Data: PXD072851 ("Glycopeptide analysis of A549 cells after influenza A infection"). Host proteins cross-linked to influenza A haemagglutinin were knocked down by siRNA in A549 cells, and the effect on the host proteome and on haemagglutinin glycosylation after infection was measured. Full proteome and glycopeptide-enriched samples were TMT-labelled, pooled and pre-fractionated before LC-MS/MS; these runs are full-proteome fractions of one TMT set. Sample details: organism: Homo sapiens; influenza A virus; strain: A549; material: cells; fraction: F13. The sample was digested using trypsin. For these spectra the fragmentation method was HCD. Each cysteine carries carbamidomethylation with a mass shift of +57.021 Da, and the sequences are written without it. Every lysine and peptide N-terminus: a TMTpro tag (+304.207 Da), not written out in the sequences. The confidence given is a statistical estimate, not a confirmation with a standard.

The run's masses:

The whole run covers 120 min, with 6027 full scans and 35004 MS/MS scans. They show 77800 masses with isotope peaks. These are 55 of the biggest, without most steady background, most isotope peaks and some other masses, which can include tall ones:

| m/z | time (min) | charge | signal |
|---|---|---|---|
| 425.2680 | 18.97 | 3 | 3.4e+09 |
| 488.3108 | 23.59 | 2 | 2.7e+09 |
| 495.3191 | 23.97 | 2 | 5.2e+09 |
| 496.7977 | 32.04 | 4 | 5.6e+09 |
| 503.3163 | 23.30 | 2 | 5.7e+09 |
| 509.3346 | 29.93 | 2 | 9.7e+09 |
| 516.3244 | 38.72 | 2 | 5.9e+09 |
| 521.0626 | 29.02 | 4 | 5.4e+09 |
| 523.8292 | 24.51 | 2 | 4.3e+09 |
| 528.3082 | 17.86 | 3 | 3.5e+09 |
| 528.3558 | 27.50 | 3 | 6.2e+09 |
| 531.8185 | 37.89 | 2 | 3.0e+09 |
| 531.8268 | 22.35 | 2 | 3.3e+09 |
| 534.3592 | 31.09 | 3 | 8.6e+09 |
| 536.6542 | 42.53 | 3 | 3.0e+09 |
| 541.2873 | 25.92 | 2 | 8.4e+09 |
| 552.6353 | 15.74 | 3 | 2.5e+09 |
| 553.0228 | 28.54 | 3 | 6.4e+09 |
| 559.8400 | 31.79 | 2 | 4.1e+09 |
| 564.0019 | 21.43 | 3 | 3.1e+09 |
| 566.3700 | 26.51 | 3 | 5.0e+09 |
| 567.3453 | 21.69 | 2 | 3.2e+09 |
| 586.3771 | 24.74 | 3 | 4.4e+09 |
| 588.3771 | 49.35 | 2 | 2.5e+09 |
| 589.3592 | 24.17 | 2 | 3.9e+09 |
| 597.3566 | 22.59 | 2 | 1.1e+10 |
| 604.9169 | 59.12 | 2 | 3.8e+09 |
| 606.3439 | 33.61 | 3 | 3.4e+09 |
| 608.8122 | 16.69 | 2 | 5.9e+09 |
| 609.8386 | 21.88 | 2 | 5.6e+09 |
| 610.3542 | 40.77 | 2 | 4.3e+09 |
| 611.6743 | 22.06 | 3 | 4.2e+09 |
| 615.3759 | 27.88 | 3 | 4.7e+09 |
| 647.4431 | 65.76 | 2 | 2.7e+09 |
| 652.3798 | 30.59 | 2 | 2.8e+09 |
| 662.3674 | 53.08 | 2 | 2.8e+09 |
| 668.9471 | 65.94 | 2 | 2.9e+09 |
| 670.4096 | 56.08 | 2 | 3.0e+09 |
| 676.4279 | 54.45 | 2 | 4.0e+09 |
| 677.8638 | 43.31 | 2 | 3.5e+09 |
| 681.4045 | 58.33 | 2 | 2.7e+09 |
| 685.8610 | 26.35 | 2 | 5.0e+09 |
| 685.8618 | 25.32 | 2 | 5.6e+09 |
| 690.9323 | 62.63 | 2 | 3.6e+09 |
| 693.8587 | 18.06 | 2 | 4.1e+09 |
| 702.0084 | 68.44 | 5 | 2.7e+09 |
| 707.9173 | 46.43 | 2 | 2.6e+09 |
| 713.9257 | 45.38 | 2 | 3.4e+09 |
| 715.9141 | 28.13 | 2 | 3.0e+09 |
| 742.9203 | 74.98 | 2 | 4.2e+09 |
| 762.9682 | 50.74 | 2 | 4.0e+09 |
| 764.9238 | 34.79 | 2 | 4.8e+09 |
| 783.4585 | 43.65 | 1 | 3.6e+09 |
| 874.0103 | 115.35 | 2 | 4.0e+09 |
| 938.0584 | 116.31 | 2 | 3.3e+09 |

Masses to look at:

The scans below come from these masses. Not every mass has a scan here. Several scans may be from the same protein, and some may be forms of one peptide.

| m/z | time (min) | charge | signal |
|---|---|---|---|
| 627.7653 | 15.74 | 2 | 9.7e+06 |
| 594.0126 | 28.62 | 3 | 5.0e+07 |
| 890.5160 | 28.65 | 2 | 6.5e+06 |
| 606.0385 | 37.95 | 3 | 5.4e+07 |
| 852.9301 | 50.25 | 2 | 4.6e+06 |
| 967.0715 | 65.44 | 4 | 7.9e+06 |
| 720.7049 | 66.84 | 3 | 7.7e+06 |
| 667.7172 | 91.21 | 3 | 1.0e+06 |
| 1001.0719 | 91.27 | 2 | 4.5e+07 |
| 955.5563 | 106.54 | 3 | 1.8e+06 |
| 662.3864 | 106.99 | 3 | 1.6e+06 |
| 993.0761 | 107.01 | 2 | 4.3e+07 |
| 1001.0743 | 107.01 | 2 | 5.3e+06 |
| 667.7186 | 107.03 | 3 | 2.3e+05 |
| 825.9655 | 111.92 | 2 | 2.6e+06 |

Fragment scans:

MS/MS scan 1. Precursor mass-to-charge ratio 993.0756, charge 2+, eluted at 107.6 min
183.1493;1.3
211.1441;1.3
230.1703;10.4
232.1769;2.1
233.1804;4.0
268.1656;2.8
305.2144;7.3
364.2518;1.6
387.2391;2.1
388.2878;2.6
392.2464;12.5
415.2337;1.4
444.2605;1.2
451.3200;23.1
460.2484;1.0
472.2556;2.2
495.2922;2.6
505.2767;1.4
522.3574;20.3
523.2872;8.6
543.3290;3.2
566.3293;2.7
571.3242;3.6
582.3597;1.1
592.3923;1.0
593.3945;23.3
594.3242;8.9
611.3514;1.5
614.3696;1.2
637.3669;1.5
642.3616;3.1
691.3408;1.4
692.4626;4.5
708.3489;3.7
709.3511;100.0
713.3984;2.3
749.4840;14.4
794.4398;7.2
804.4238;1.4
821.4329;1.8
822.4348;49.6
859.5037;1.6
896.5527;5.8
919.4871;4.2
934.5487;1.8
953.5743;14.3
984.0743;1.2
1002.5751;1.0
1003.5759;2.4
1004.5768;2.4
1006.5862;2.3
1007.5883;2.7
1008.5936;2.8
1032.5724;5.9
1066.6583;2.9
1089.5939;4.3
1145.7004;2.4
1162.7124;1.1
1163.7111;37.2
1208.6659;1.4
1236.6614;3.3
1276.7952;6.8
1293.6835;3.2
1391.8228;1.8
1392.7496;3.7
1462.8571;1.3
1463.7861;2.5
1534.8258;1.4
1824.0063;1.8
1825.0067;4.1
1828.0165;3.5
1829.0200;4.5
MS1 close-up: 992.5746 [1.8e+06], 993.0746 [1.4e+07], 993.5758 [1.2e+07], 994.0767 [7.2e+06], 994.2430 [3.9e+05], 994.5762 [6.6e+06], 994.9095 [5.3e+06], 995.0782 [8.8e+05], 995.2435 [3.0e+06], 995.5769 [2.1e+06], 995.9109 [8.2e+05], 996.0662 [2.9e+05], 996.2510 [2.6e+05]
Candidates:
  SMADIPLGFGVAAK (near certain)
Fragment assignments:
  709.3511 b4
  822.4348 b5
  1163.7111 y9
  593.3945 y3
  451.3200 y1
  522.3574 y2
  749.4840 y5
  953.5743 y7
  392.2464 b1
  594.3242 b3
  523.2872 b2
  305.2144 cleaved tag
  794.4398 a5
  1276.7952 y10
  1032.5724 b7
  896.5527 y6
  692.4626 y4
  1089.5939 b8
  919.4871 b6
  1392.7496 b11
  571.3242 internal PLGFGV
  1236.6614 b9
  1293.6835 b10
  1066.6583 y8
  268.1656 internal PLG
  566.3293 a3
  495.2922 a2
  1463.7861 b12
  1004.5768 a7
  472.2556 internal PLGFG
  1391.8228 y11
  364.2518 a1
  415.2337 internal PLGF
  691.3408 b4-18
  804.4238 b5-18
  1208.6659 a9
  505.2767 b2-18
  1534.8258 b13
  211.1441 internal IP
  183.1493 internal IP-28
  1462.8571 y12
  984.0743 prec-18^2+
  582.3597 y9^2+

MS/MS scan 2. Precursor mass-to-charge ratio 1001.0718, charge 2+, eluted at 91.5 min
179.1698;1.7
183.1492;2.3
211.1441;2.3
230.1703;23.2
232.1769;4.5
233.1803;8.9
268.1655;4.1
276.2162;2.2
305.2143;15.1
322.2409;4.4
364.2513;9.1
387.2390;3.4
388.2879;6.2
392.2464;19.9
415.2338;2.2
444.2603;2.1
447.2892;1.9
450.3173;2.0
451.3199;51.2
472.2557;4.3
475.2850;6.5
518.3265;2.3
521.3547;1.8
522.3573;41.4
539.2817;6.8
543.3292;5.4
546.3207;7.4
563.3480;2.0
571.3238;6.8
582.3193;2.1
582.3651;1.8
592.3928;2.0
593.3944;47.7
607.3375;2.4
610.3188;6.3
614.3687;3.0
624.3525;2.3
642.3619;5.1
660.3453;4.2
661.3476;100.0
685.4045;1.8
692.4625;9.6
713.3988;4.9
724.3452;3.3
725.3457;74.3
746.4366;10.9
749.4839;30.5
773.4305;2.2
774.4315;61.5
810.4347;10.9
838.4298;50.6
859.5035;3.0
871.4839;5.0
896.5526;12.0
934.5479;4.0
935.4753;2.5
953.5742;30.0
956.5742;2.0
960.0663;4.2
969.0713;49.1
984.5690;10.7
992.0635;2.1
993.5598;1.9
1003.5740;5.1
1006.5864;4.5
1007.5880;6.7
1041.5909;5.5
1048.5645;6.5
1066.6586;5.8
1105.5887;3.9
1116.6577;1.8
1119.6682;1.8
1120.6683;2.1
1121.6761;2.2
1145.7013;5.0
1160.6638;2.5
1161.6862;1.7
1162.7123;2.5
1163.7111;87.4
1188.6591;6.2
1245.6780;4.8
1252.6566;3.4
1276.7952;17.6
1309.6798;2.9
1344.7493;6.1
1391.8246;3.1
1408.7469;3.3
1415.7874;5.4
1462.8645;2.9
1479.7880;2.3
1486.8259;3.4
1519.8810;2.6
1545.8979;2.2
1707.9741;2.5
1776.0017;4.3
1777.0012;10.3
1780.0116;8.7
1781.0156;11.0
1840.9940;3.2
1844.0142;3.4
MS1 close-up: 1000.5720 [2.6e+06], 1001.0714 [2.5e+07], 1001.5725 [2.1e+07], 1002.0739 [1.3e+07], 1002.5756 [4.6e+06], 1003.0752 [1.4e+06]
Against scan 1, this peptide measures about 15.99 Da heavier. The peaks in common include scan 1's y6, y7, y8, y9, y9^2+, y10, y11 and y12. Moved by the same mass: that scan's b2 to 539.2817, b3 to 610.3188, b4 to 725.3457, b5 to 838.4298, b6 to 935.4753.
Candidates:
  SM(+15.99)ADIPLGFGVAAK (near certain)
Fragment assignments:
  661.3476 b4-64
  1163.7111 y9
  725.3457 b4
  774.4315 b5-64
  451.3199 y1
  838.4298 b5
  969.0713 prec-64^2+
  593.3944 y3
  522.3573 y2
  749.4839 y5
  953.5742 y7
  392.2464 b1
  1276.7952 y10
  305.2143 cleaved tag
  896.5526 y6
  810.4347 a5
  984.5690 b7-64
  692.4625 y4
  364.2513 a1
  546.3207 b3-64
  571.3238 internal PLGFGV
  539.2817 b2
  1048.5645 b7
  475.2850 b2-64
  610.3188 b3
  1188.6591 b9-64
  1344.7493 b11-64
  1066.6586 y8
  1041.5909 b8-64
  1415.7874 b12-64
  871.4839 b6-64
  1245.6780 b10-64
  472.2557 internal PLGFG
  268.1655 internal PLG
  1105.5887 b8
  1486.8259 b13-64
  1252.6566 b9
  1408.7469 b11
  1391.8246 y11
  1462.8645 y12
  1309.6798 b10
  935.4753 b6
  211.1441 internal IP
  1479.7880 b12
  183.1492 internal IP-28
  415.2338 internal PLGF
  1545.8979 y13-64
  582.3193 a3
  992.0635 prec-18^2+
  582.3651 y9^2+

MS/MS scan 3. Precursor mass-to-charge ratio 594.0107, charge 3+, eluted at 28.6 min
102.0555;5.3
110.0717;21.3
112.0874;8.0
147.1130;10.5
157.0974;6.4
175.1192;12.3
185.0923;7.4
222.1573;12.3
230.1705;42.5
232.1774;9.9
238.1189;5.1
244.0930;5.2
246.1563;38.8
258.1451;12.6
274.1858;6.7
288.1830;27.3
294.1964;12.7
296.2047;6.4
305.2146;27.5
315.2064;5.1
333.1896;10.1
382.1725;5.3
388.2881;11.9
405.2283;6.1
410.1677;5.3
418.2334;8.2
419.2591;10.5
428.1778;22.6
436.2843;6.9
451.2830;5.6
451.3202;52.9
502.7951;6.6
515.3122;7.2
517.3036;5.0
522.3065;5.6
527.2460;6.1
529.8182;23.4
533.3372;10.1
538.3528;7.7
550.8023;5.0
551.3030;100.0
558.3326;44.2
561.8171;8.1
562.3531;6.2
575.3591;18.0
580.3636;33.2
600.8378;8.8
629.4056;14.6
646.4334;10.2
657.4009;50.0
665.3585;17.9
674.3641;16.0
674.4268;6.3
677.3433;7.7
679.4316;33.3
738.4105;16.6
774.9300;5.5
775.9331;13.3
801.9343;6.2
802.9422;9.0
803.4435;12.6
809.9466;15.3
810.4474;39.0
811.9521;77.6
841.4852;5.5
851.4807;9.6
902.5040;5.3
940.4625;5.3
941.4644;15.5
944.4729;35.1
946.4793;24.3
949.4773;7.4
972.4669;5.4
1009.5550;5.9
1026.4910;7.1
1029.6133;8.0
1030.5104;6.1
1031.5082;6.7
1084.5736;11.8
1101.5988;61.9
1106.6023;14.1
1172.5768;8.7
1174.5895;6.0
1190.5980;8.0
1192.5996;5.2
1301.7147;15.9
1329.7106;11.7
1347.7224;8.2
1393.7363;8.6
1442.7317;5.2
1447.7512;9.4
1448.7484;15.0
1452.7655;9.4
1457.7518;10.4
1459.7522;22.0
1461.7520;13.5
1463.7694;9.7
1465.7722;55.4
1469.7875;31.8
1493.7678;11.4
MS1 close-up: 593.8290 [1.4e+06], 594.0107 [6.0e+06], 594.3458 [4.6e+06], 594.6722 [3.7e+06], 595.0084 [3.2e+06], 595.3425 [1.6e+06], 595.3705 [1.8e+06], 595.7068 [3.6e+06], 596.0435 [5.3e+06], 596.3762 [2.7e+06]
Candidates:
  NRVPSAGDVEK (near certain)
Fragment assignments:
  551.3030 b8^2+
  1101.5988 b8
  451.3202 y1
  657.4009 b3-17
  558.3326 b2-17
  679.4316 y3
  580.3636 y2
  305.2146 cleaved tag
  288.1830 b2^2+
  428.1778 internal PSAGD
  575.3591 b2
  665.3585 b10^2+
  1301.7147 a10
  1106.6023 y8
  1084.5736 b8-17
  1329.7106 b10
  419.2591 b1
  646.4334 a3
  851.4807 y5
  600.8378 b9^2+
  112.0874 imm R-17
  674.4268 b3
  562.3531 y2-18
  527.2460 internal PSAGDV
  1009.5550 y7
  841.4852 b5-17
  102.0555 imm E
  244.0930 internal AGD

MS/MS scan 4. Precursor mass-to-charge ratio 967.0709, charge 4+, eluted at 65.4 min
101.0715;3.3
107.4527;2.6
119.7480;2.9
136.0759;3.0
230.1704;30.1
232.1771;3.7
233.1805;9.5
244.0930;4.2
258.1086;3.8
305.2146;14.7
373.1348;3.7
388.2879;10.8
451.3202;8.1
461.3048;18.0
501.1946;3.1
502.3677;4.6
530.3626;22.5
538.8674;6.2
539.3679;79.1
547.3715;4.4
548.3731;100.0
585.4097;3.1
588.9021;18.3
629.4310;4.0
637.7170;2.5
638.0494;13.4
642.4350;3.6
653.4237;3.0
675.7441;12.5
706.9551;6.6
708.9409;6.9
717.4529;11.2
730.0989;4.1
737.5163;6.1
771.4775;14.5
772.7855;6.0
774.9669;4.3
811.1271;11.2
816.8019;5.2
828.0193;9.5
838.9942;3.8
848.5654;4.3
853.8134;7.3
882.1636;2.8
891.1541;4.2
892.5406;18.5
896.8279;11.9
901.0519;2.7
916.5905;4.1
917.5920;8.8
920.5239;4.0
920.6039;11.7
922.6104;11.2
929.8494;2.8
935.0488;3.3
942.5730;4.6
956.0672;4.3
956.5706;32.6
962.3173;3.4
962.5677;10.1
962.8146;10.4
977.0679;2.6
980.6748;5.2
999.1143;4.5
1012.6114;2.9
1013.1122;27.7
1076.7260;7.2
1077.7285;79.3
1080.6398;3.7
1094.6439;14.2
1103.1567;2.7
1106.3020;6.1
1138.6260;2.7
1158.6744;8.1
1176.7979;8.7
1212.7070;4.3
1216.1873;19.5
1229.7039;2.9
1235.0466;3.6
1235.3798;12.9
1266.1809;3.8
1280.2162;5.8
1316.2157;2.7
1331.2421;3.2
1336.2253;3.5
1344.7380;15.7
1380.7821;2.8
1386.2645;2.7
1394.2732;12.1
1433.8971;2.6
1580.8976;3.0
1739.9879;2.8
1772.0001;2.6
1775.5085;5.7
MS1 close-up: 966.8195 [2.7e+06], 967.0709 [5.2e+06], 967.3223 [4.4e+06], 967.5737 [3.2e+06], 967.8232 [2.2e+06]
Candidates:
  KKNEELEQLYQDQEVPKPK with an M+1 precursor (near certain)
Fragment assignments:
  548.3731 y2
  1077.7285 y4
  539.3679 y4^2+
  956.5706 b8^2+
  1013.1122 b9^2+
  530.3626 y2-18
  1216.1873 b12^2+
  892.5406 b7^2+
  588.9021 y5^2+
  1344.7380 b14^2+
  305.2146 cleaved tag
  771.4775 b5^2+
  1094.6439 b10^2+
  638.0494 b8^3+
  675.7441 b9^3+
  1394.2732 b15^2+
  896.8279 b14^3+
  811.1271 b12^3+
  717.4529 y7^2+
  962.8146 prec-17^4+ isotope
  962.5677 prec-17^4+
  828.0193 b6^2+
  1176.7979 y5
  1158.6744 b11^2+
  451.3202 y1
  853.8134 b13^3+
  708.9409 y7-17^2+
  706.9551 b4^2+
  737.5163 b1
  1106.3020 b17^3+
  772.7855 b11^3+
  1280.2162 b13^2+
  980.6748 y3
  774.9669 y8^2+
  244.0930 internal NE
  730.0989 b10^3+
  920.5239 y10^2+
  629.4310 internal VPK
  258.1086 internal EQ
  838.9942 y9^2+
  373.1348 internal NEE
  642.4350 b3^2+
  1336.2253 b14-17^2+
  962.3173 prec-18^4+
  101.0715 imm Q
  585.4097 b2^2+
  501.1946 internal QDQE
  653.4237 y6^2+
  136.0759 imm Y
  929.8494 b15^3+
  1433.8971 y7
  977.0679 y11^2+

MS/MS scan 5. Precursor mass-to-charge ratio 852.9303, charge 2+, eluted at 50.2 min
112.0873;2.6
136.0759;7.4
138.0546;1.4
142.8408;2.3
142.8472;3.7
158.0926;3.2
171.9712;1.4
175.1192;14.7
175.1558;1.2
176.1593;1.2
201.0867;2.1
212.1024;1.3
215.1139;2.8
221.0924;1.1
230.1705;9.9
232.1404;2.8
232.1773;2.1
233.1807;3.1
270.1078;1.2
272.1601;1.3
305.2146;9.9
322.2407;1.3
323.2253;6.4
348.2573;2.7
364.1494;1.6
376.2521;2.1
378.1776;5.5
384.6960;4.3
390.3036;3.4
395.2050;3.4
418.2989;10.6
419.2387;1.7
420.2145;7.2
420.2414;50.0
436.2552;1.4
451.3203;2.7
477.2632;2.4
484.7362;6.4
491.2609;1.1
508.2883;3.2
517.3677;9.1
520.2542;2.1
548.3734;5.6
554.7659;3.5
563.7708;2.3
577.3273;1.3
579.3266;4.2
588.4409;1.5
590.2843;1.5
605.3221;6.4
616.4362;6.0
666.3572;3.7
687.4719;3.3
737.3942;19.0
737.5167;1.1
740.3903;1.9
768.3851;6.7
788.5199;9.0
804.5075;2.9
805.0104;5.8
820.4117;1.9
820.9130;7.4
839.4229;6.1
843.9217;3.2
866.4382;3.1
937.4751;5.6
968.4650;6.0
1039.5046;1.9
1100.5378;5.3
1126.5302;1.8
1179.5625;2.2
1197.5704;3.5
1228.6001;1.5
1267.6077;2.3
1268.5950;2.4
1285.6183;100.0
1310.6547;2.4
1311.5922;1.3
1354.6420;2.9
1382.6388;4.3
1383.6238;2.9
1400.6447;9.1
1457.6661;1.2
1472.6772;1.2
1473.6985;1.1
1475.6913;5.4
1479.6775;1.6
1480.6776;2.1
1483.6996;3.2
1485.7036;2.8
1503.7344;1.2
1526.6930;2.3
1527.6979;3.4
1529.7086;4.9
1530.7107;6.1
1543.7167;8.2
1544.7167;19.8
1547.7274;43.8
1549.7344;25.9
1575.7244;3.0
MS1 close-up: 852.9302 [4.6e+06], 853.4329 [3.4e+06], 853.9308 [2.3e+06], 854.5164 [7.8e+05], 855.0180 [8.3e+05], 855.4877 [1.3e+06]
Candidates:
  N(+0.98)GQYAEASALYGR (near certain)
Fragment assignments:
  1285.6183 y12
  420.2414 b1
  737.3942 y7
  175.1192 y1
  305.2146 cleaved tag
  136.0759 imm Y
  768.3851 b4
  605.3221 b3
  839.4229 b5
  968.4650 b6
  937.4751 y9
  378.1776 y3-17
  1100.5378 y10
  579.3266 y5
  666.3572 y6
  1197.5704 b9
  395.2050 y3
  158.0926 y1-17
  508.2883 y4
  843.9217 prec-18^2+
  866.4382 y8
  232.1404 y2
  215.1139 y2-17
  112.0873 imm R-17
  1310.6547 b10
  1268.5950 y12-17
  477.2632 b2
  1267.6077 y12-18
  1179.5625 b9-18
  201.0867 internal AE
  740.3903 a4
  1039.5046 b7
  1126.5302 b8
  364.1494 internal YAE
  1228.6001 y11
  577.3273 a3
  272.1601 internal SAL
  221.0924 internal YG
  491.2609 y4-17

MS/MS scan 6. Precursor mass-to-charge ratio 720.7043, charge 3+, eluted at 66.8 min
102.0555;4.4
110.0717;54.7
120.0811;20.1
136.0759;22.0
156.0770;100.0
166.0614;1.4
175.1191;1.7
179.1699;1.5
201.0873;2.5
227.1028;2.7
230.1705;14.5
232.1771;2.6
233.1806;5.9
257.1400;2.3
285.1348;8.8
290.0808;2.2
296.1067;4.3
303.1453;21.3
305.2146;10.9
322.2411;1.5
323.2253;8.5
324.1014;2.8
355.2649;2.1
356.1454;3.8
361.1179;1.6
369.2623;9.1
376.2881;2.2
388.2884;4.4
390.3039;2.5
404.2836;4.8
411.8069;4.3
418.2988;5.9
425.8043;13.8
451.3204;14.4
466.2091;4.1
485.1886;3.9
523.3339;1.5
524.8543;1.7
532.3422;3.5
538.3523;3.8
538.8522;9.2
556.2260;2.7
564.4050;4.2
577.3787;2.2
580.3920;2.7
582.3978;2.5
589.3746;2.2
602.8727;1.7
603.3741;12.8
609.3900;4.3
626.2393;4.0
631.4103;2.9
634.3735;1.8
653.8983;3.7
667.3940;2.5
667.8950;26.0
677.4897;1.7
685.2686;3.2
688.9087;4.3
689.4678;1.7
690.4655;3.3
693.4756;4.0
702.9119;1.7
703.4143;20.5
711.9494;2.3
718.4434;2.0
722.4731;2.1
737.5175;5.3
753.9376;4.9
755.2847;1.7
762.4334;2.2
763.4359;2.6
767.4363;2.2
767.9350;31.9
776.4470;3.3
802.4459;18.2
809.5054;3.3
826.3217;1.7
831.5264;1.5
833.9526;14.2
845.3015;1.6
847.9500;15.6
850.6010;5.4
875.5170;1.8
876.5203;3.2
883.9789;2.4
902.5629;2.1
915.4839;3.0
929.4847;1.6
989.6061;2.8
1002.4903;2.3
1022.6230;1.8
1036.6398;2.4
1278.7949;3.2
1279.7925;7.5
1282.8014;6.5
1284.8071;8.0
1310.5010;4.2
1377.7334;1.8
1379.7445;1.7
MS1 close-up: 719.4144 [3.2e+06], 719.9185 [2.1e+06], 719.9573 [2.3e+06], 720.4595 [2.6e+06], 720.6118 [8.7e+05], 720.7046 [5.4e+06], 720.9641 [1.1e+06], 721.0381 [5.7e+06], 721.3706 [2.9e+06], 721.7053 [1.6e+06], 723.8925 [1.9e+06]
Candidates:
  KLPEEEAECYFH (near certain)
Fragment assignments:
  156.0770 y1
  110.0717 imm H
  767.9350 b8^2+
  667.8950 b6^2+
  136.0759 imm Y
  303.1453 y2
  703.4143 b7^2+
  120.0811 imm F
  847.9500 b9^2+
  425.8043 b2^2+
  603.3741 b5^2+
  305.2146 cleaved tag
  538.8522 b4^2+
  369.2623 b1^2+
  285.1348 y2-18
  850.6010 b2
  737.5175 b1
  102.0555 imm E
  296.1067 internal CY-28
  1310.5010 y10
  466.2091 y3
  626.2393 y4
  485.1886 internal PEEE
  356.1454 internal PEE
  685.2686 internal PEEEAE
  324.1014 internal CY
  227.1028 internal PE
  556.2260 internal PEEEA
  201.0873 internal EA
  290.0808 internal EC
  826.3217 y6
  755.2847 y5
  361.1179 internal AEC
  929.4847 b10^2+

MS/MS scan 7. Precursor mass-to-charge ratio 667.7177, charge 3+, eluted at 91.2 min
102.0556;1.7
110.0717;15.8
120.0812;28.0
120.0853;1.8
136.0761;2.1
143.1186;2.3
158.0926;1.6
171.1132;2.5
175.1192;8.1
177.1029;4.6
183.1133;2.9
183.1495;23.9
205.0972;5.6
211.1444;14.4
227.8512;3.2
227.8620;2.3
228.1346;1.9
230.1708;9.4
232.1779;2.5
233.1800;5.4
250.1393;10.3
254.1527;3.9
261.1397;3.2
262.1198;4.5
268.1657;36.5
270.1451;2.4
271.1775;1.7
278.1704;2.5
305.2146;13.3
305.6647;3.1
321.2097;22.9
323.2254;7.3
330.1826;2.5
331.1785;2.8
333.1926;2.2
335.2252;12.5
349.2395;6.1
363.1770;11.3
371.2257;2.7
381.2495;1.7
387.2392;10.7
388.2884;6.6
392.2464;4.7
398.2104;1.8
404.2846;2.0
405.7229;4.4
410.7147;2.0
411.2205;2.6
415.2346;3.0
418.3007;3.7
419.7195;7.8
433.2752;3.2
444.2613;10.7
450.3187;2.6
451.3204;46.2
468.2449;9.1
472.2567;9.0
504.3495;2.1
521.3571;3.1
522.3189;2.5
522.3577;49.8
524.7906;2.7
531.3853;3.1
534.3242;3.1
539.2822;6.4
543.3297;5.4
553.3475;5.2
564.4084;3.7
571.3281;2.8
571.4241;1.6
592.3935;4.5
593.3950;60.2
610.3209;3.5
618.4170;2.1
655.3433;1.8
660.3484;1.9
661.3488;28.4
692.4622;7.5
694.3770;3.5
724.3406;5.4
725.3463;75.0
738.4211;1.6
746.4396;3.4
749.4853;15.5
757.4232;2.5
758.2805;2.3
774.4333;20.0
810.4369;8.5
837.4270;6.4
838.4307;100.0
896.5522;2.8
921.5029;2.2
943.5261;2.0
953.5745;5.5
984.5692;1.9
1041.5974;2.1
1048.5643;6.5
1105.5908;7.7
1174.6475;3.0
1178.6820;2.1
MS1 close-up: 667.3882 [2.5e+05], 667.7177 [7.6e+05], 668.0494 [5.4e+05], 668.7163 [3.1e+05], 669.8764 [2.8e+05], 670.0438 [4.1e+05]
Same neutral mass as scan 2, at another charge and at about the same time. The peaks in common include that scan's b8, y1, y2, y3, y4, y5, y6 and y7.
Candidates:
  SM(+15.99)ADIPLGFGVAAK (near certain)
Fragment assignments:
  838.4307 b5
  725.3463 b4
  593.3950 y3
  522.3577 y2
  451.3204 y1
  268.1657 internal PLG
  661.3488 b4-64
  120.0812 imm F
  183.1495 internal IP-28
  774.4333 b5-64
  749.4853 y5
  211.1444 internal IP
  305.2146 cleaved tag
  472.2567 internal PLGFG
  810.4369 a5
  1105.5908 b8
  692.4622 y4
  1048.5643 b7
  539.2822 b2
  205.0972 internal GF
  953.5745 y7
  392.2464 b1
  177.1029 internal GF-28
  262.1198 internal GFG
  610.3209 b3
  415.2346 internal PLGF
  896.5522 y6
  571.3281 internal PLGFGV
  171.1132 internal LG
  143.1186 internal LG-28
  1041.5974 b8-64
  504.3495 y2-18
  984.5692 b7-64
  228.1346 internal GVA
  381.2495 internal IPLG

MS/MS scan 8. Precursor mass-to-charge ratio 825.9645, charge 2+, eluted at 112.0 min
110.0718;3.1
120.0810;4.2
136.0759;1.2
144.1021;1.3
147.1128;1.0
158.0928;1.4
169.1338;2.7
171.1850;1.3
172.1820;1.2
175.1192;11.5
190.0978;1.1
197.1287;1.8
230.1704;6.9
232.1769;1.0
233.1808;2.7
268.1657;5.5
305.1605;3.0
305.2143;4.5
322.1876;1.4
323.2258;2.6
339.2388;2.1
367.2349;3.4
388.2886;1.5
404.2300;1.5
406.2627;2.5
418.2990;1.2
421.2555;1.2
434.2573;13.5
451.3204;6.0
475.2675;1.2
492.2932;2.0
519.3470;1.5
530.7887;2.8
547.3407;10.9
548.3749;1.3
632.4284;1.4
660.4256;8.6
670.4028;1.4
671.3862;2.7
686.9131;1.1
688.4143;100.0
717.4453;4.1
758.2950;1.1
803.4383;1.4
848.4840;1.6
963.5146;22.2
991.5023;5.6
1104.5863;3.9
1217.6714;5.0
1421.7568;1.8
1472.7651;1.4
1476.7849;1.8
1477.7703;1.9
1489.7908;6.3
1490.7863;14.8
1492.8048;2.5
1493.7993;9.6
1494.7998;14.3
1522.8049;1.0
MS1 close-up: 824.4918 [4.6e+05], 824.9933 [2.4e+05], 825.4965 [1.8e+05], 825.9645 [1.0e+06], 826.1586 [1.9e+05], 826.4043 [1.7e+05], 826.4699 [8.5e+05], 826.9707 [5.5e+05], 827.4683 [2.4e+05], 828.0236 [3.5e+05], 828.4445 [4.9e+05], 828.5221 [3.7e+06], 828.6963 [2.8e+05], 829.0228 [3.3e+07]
Candidates:
  ELIGMDPVAVFR (near certain)
Fragment assignments:
  688.4143 y6
  963.5146 b6
  434.2573 b1
  175.1192 y1
  547.3407 b2
  660.4256 b3
  991.5023 y9
  268.1657 internal PVA
  1217.6714 y11
  305.2143 cleaved tag
  120.0810 imm F
  717.4453 b4
  1104.5863 y10
  367.2349 internal PVAV
  305.1605 y2-17
  671.3862 y6-17
  169.1338 internal PV-28
  406.2627 a1
  492.2932 y4
  197.1287 internal PV
  848.4840 b5
  519.3470 a2
  404.2300 y3-17
  322.1876 y2
  632.4284 a3
  158.0928 y1-17
  803.4383 y7
  421.2555 y3
  475.2675 y4-17

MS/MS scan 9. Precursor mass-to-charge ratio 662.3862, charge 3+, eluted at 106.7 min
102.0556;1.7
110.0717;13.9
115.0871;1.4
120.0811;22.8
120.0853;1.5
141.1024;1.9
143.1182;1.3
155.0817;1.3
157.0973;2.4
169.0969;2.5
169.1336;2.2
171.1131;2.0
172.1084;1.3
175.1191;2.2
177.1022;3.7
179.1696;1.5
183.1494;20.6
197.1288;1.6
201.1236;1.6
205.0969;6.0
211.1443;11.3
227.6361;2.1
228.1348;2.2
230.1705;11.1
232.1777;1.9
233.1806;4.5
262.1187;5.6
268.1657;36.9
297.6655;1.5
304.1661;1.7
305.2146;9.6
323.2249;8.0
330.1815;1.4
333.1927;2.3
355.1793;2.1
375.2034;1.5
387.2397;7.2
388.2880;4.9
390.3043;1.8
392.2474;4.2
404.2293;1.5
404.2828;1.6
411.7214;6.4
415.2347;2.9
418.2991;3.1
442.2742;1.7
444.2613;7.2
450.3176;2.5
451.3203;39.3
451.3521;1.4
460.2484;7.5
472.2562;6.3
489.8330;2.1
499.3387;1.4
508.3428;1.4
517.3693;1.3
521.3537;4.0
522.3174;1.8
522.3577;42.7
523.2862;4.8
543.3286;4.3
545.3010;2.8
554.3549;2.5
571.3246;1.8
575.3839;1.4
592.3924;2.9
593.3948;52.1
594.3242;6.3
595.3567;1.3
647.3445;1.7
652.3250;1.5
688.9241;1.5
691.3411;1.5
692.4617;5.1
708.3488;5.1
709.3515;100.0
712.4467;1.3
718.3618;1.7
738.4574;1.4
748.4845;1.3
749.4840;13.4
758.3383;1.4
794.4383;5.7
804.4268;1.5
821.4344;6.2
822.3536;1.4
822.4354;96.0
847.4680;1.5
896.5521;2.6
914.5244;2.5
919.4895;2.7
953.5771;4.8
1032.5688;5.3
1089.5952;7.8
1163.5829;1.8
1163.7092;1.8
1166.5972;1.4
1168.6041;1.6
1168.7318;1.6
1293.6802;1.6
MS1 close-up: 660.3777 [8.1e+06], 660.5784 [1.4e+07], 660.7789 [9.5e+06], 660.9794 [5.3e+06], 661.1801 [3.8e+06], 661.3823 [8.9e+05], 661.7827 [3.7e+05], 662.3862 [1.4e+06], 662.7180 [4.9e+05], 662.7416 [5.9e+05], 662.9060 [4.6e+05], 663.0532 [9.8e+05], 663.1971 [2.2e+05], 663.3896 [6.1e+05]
Same neutral mass as scan 1, at another charge. The peaks in common include scan 1's y1, y2, y3, y4, y5, y6, y7 and y9.
Candidates:
  SMADIPLGFGVAAK (near certain)
Fragment assignments:
  709.3515 b4
  822.4354 b5
  593.3948 y3
  522.3577 y2
  451.3203 y1
  268.1657 internal PLG
  120.0811 imm F
  183.1494 internal IP-28
  749.4840 y5
  211.1443 internal IP
  305.2146 cleaved tag
  1089.5952 b8
  594.3242 b3
  472.2562 internal PLGFG
  205.0969 internal GF
  794.4383 a5
  262.1187 internal GFG
  1032.5688 b7
  692.4617 y4
  523.2862 b2
  953.5771 y7
  392.2474 b1
  177.1022 internal GF-28
  415.2347 internal PLGF
  919.4895 b6
  896.5521 y6
  157.0973 internal GV
  228.1348 internal GVA
  171.1131 internal LG
  1163.7092 y9
  571.3246 internal PLGFGV
  304.1661 internal FGV
  1293.6802 b10
  375.2034 internal LGFG
  691.3411 b4-18
  804.4268 b5-18
  575.3839 y3-18
  143.1182 internal LG-28

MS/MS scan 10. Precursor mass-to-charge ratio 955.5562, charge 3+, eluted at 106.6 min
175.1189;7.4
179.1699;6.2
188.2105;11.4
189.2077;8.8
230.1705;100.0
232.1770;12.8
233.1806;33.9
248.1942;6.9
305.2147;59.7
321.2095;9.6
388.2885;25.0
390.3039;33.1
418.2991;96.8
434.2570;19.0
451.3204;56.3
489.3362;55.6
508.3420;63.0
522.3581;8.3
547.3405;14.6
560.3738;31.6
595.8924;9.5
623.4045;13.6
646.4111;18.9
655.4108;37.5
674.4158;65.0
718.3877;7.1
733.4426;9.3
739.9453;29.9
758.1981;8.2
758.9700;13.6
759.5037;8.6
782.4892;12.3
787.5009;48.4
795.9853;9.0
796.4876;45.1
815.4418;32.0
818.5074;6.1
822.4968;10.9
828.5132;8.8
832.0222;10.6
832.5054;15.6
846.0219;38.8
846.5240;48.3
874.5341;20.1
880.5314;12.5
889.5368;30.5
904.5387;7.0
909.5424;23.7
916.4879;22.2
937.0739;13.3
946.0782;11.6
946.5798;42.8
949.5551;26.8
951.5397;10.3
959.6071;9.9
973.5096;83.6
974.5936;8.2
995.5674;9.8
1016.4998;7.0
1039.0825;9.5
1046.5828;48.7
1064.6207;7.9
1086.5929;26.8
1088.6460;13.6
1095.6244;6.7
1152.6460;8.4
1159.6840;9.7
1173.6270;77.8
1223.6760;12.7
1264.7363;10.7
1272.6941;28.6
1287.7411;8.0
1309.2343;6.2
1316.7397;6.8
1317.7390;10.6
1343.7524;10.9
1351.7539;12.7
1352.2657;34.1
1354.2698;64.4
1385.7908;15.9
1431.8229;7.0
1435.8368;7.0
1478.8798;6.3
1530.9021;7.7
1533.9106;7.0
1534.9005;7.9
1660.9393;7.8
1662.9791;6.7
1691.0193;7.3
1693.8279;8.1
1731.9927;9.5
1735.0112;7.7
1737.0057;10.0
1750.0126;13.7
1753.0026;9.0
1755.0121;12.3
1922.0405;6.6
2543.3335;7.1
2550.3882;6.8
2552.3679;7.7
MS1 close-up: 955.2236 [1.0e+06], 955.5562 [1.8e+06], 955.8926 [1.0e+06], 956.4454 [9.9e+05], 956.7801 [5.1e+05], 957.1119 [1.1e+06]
Candidates:
  LAANISGDKLVSLGTCFGK with an M+1 precursor (near certain)
Fragment assignments:
  418.2991 b1
  973.5096 y6
  1173.6270 y8
  674.4158 b4
  508.3420 y2
  305.2147 cleaved tag
  451.3204 y1
  489.3362 b2
  1046.5828 b8
  787.5009 b5
  846.5240 b11^2+ isotope
  796.4876 b10^2+
  946.5798 b13^2+ isotope
  846.0219 b11^2+
  655.4108 y3
  390.3039 a1
  815.4418 y4
  560.3738 b3
  889.5368 b12^2+
  739.9453 b9^2+
  1272.6941 y9
  1086.5929 y7
  949.5551 prec-17^3+
  909.5424 y11^2+
  916.4879 y5
  874.5341 b6
  1385.7908 y10
  937.0739 b13-18^2+
  1223.6760 y18^2+
  880.5314 b12-18^2+
  946.0782 b13^2+
  995.5674 y13^2+
  1039.0825 y14^2+
  759.5037 a5
  1152.6460 y16^2+
  974.5936 b14^2+
  1095.6244 y15^2+
  1478.8798 b9

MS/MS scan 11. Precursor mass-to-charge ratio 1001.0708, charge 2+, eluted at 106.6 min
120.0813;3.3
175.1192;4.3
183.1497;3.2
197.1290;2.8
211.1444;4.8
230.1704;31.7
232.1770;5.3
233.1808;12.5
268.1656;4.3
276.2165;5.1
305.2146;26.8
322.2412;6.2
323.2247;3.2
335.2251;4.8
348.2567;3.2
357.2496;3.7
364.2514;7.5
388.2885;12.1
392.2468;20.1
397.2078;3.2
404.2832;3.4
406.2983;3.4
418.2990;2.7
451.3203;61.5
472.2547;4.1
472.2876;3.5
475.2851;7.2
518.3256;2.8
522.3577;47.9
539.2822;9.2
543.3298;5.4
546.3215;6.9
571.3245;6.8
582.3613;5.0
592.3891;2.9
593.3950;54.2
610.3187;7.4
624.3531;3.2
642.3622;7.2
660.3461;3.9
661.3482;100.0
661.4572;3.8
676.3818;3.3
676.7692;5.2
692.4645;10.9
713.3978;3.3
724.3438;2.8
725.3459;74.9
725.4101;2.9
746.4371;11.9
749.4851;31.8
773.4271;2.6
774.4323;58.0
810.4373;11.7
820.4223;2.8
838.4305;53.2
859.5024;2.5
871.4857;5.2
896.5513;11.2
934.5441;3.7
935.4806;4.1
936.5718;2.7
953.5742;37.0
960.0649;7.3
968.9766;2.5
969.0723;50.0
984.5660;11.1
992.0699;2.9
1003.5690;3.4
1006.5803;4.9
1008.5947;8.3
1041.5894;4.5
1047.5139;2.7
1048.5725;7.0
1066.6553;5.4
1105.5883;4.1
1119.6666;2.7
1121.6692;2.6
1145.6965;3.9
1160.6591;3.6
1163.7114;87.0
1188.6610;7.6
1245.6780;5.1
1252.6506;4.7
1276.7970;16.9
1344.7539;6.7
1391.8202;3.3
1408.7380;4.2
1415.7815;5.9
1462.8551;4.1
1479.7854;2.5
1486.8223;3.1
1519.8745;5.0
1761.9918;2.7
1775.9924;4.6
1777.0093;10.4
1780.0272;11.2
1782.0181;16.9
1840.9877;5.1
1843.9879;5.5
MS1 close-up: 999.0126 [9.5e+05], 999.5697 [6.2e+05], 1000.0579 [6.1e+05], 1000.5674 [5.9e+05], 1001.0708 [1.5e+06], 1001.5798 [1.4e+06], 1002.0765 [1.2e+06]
The same precursor as scan 2, but 15 min later. The peaks in common include that scan's y6, y7, y8, y9, y9^2+, y10, y11 and y12.
Candidates:
  SM(+15.99)ADIPLGFGVAAK (near certain)
Fragment assignments:
  661.3482 b4-64
  1163.7114 y9
  725.3459 b4
  451.3203 y1
  774.4323 b5-64
  593.3950 y3
  838.4305 b5
  969.0723 prec-64^2+
  522.3577 y2
  953.5742 y7
  749.4851 y5
  305.2146 cleaved tag
  392.2468 b1
  1276.7970 y10
  810.4373 a5
  896.5513 y6
  984.5660 b7-64
  692.4645 y4
  539.2822 b2
  1188.6610 b9-64
  364.2514 a1
  610.3187 b3
  475.2851 b2-64
  1048.5725 b7
  546.3215 b3-64
  571.3245 internal PLGFGV
  1344.7539 b11-64
  1415.7815 b12-64
  1066.6553 y8
  871.4857 b6-64
  1245.6780 b10-64
  582.3613 y9^2+
  211.1444 internal IP
  1252.6506 b9
  1041.5894 b8-64
  268.1656 internal PLG
  1408.7380 b11
  1462.8551 y12
  1105.5883 b8
  472.2547 internal PLGFG
  935.4806 b6
  1391.8202 y11
  120.0813 imm F
  397.2078 internal ADIP
  183.1497 internal IP-28
  1486.8223 b13-64
  992.0699 prec-18^2+
  820.4223 b5-18
  1479.7854 b12

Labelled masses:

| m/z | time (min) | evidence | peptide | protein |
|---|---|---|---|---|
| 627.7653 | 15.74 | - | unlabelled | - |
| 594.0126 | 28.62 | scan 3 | NRVPSAGDVEK | TOMM34 |
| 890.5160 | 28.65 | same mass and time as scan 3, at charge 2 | NRVPSAGDVEK | TOMM34 |
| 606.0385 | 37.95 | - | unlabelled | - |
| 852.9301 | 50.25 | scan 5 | N(+0.98)GQYAEASALYGR | TOMM34 |
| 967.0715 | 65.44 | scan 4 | KKNEELEQLYQDQEVPKPK with an M+1 precursor | PNPO |
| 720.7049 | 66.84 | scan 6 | KLPEEEAECYFH | PNPO |
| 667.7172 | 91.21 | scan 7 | SM(+15.99)ADIPLGFGVAAK | NIP7 |
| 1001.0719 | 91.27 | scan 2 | SM(+15.99)ADIPLGFGVAAK | NIP7 |
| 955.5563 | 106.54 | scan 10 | LAANISGDKLVSLGTCFGK with an M+1 precursor | NIP7 |
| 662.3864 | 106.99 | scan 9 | SMADIPLGFGVAAK | NIP7 |
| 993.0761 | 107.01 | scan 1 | SMADIPLGFGVAAK | NIP7 |
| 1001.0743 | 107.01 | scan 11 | SM(+15.99)ADIPLGFGVAAK | NIP7 |
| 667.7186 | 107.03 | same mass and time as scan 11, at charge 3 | SM(+15.99)ADIPLGFGVAAK | NIP7 |
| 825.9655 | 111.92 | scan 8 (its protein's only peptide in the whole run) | ELIGMDPVAVFR | MYO9B (rests on one peptide) |

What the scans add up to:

- Scans 1, 2, 7, 9, 10 and 11: 2 peptides of 60S ribosome subunit biogenesis protein NIP7 homolog (NIP7, Q9Y221). These scans cover residues 54-72 and 135-148 of its 180 residues.
- Scans 3 and 5: 2 peptides of Mitochondrial import receptor subunit TOM34 (TOMM34, Q15785). These scans cover residues 22-34 and 182-192 of its 309 residues.
- Scans 4 and 6: 2 peptides of Pyridoxine-5'-phosphate oxidase (PNPO, Q9NVS9). These scans cover residues 148-159 and 186-204 of its 261 residues.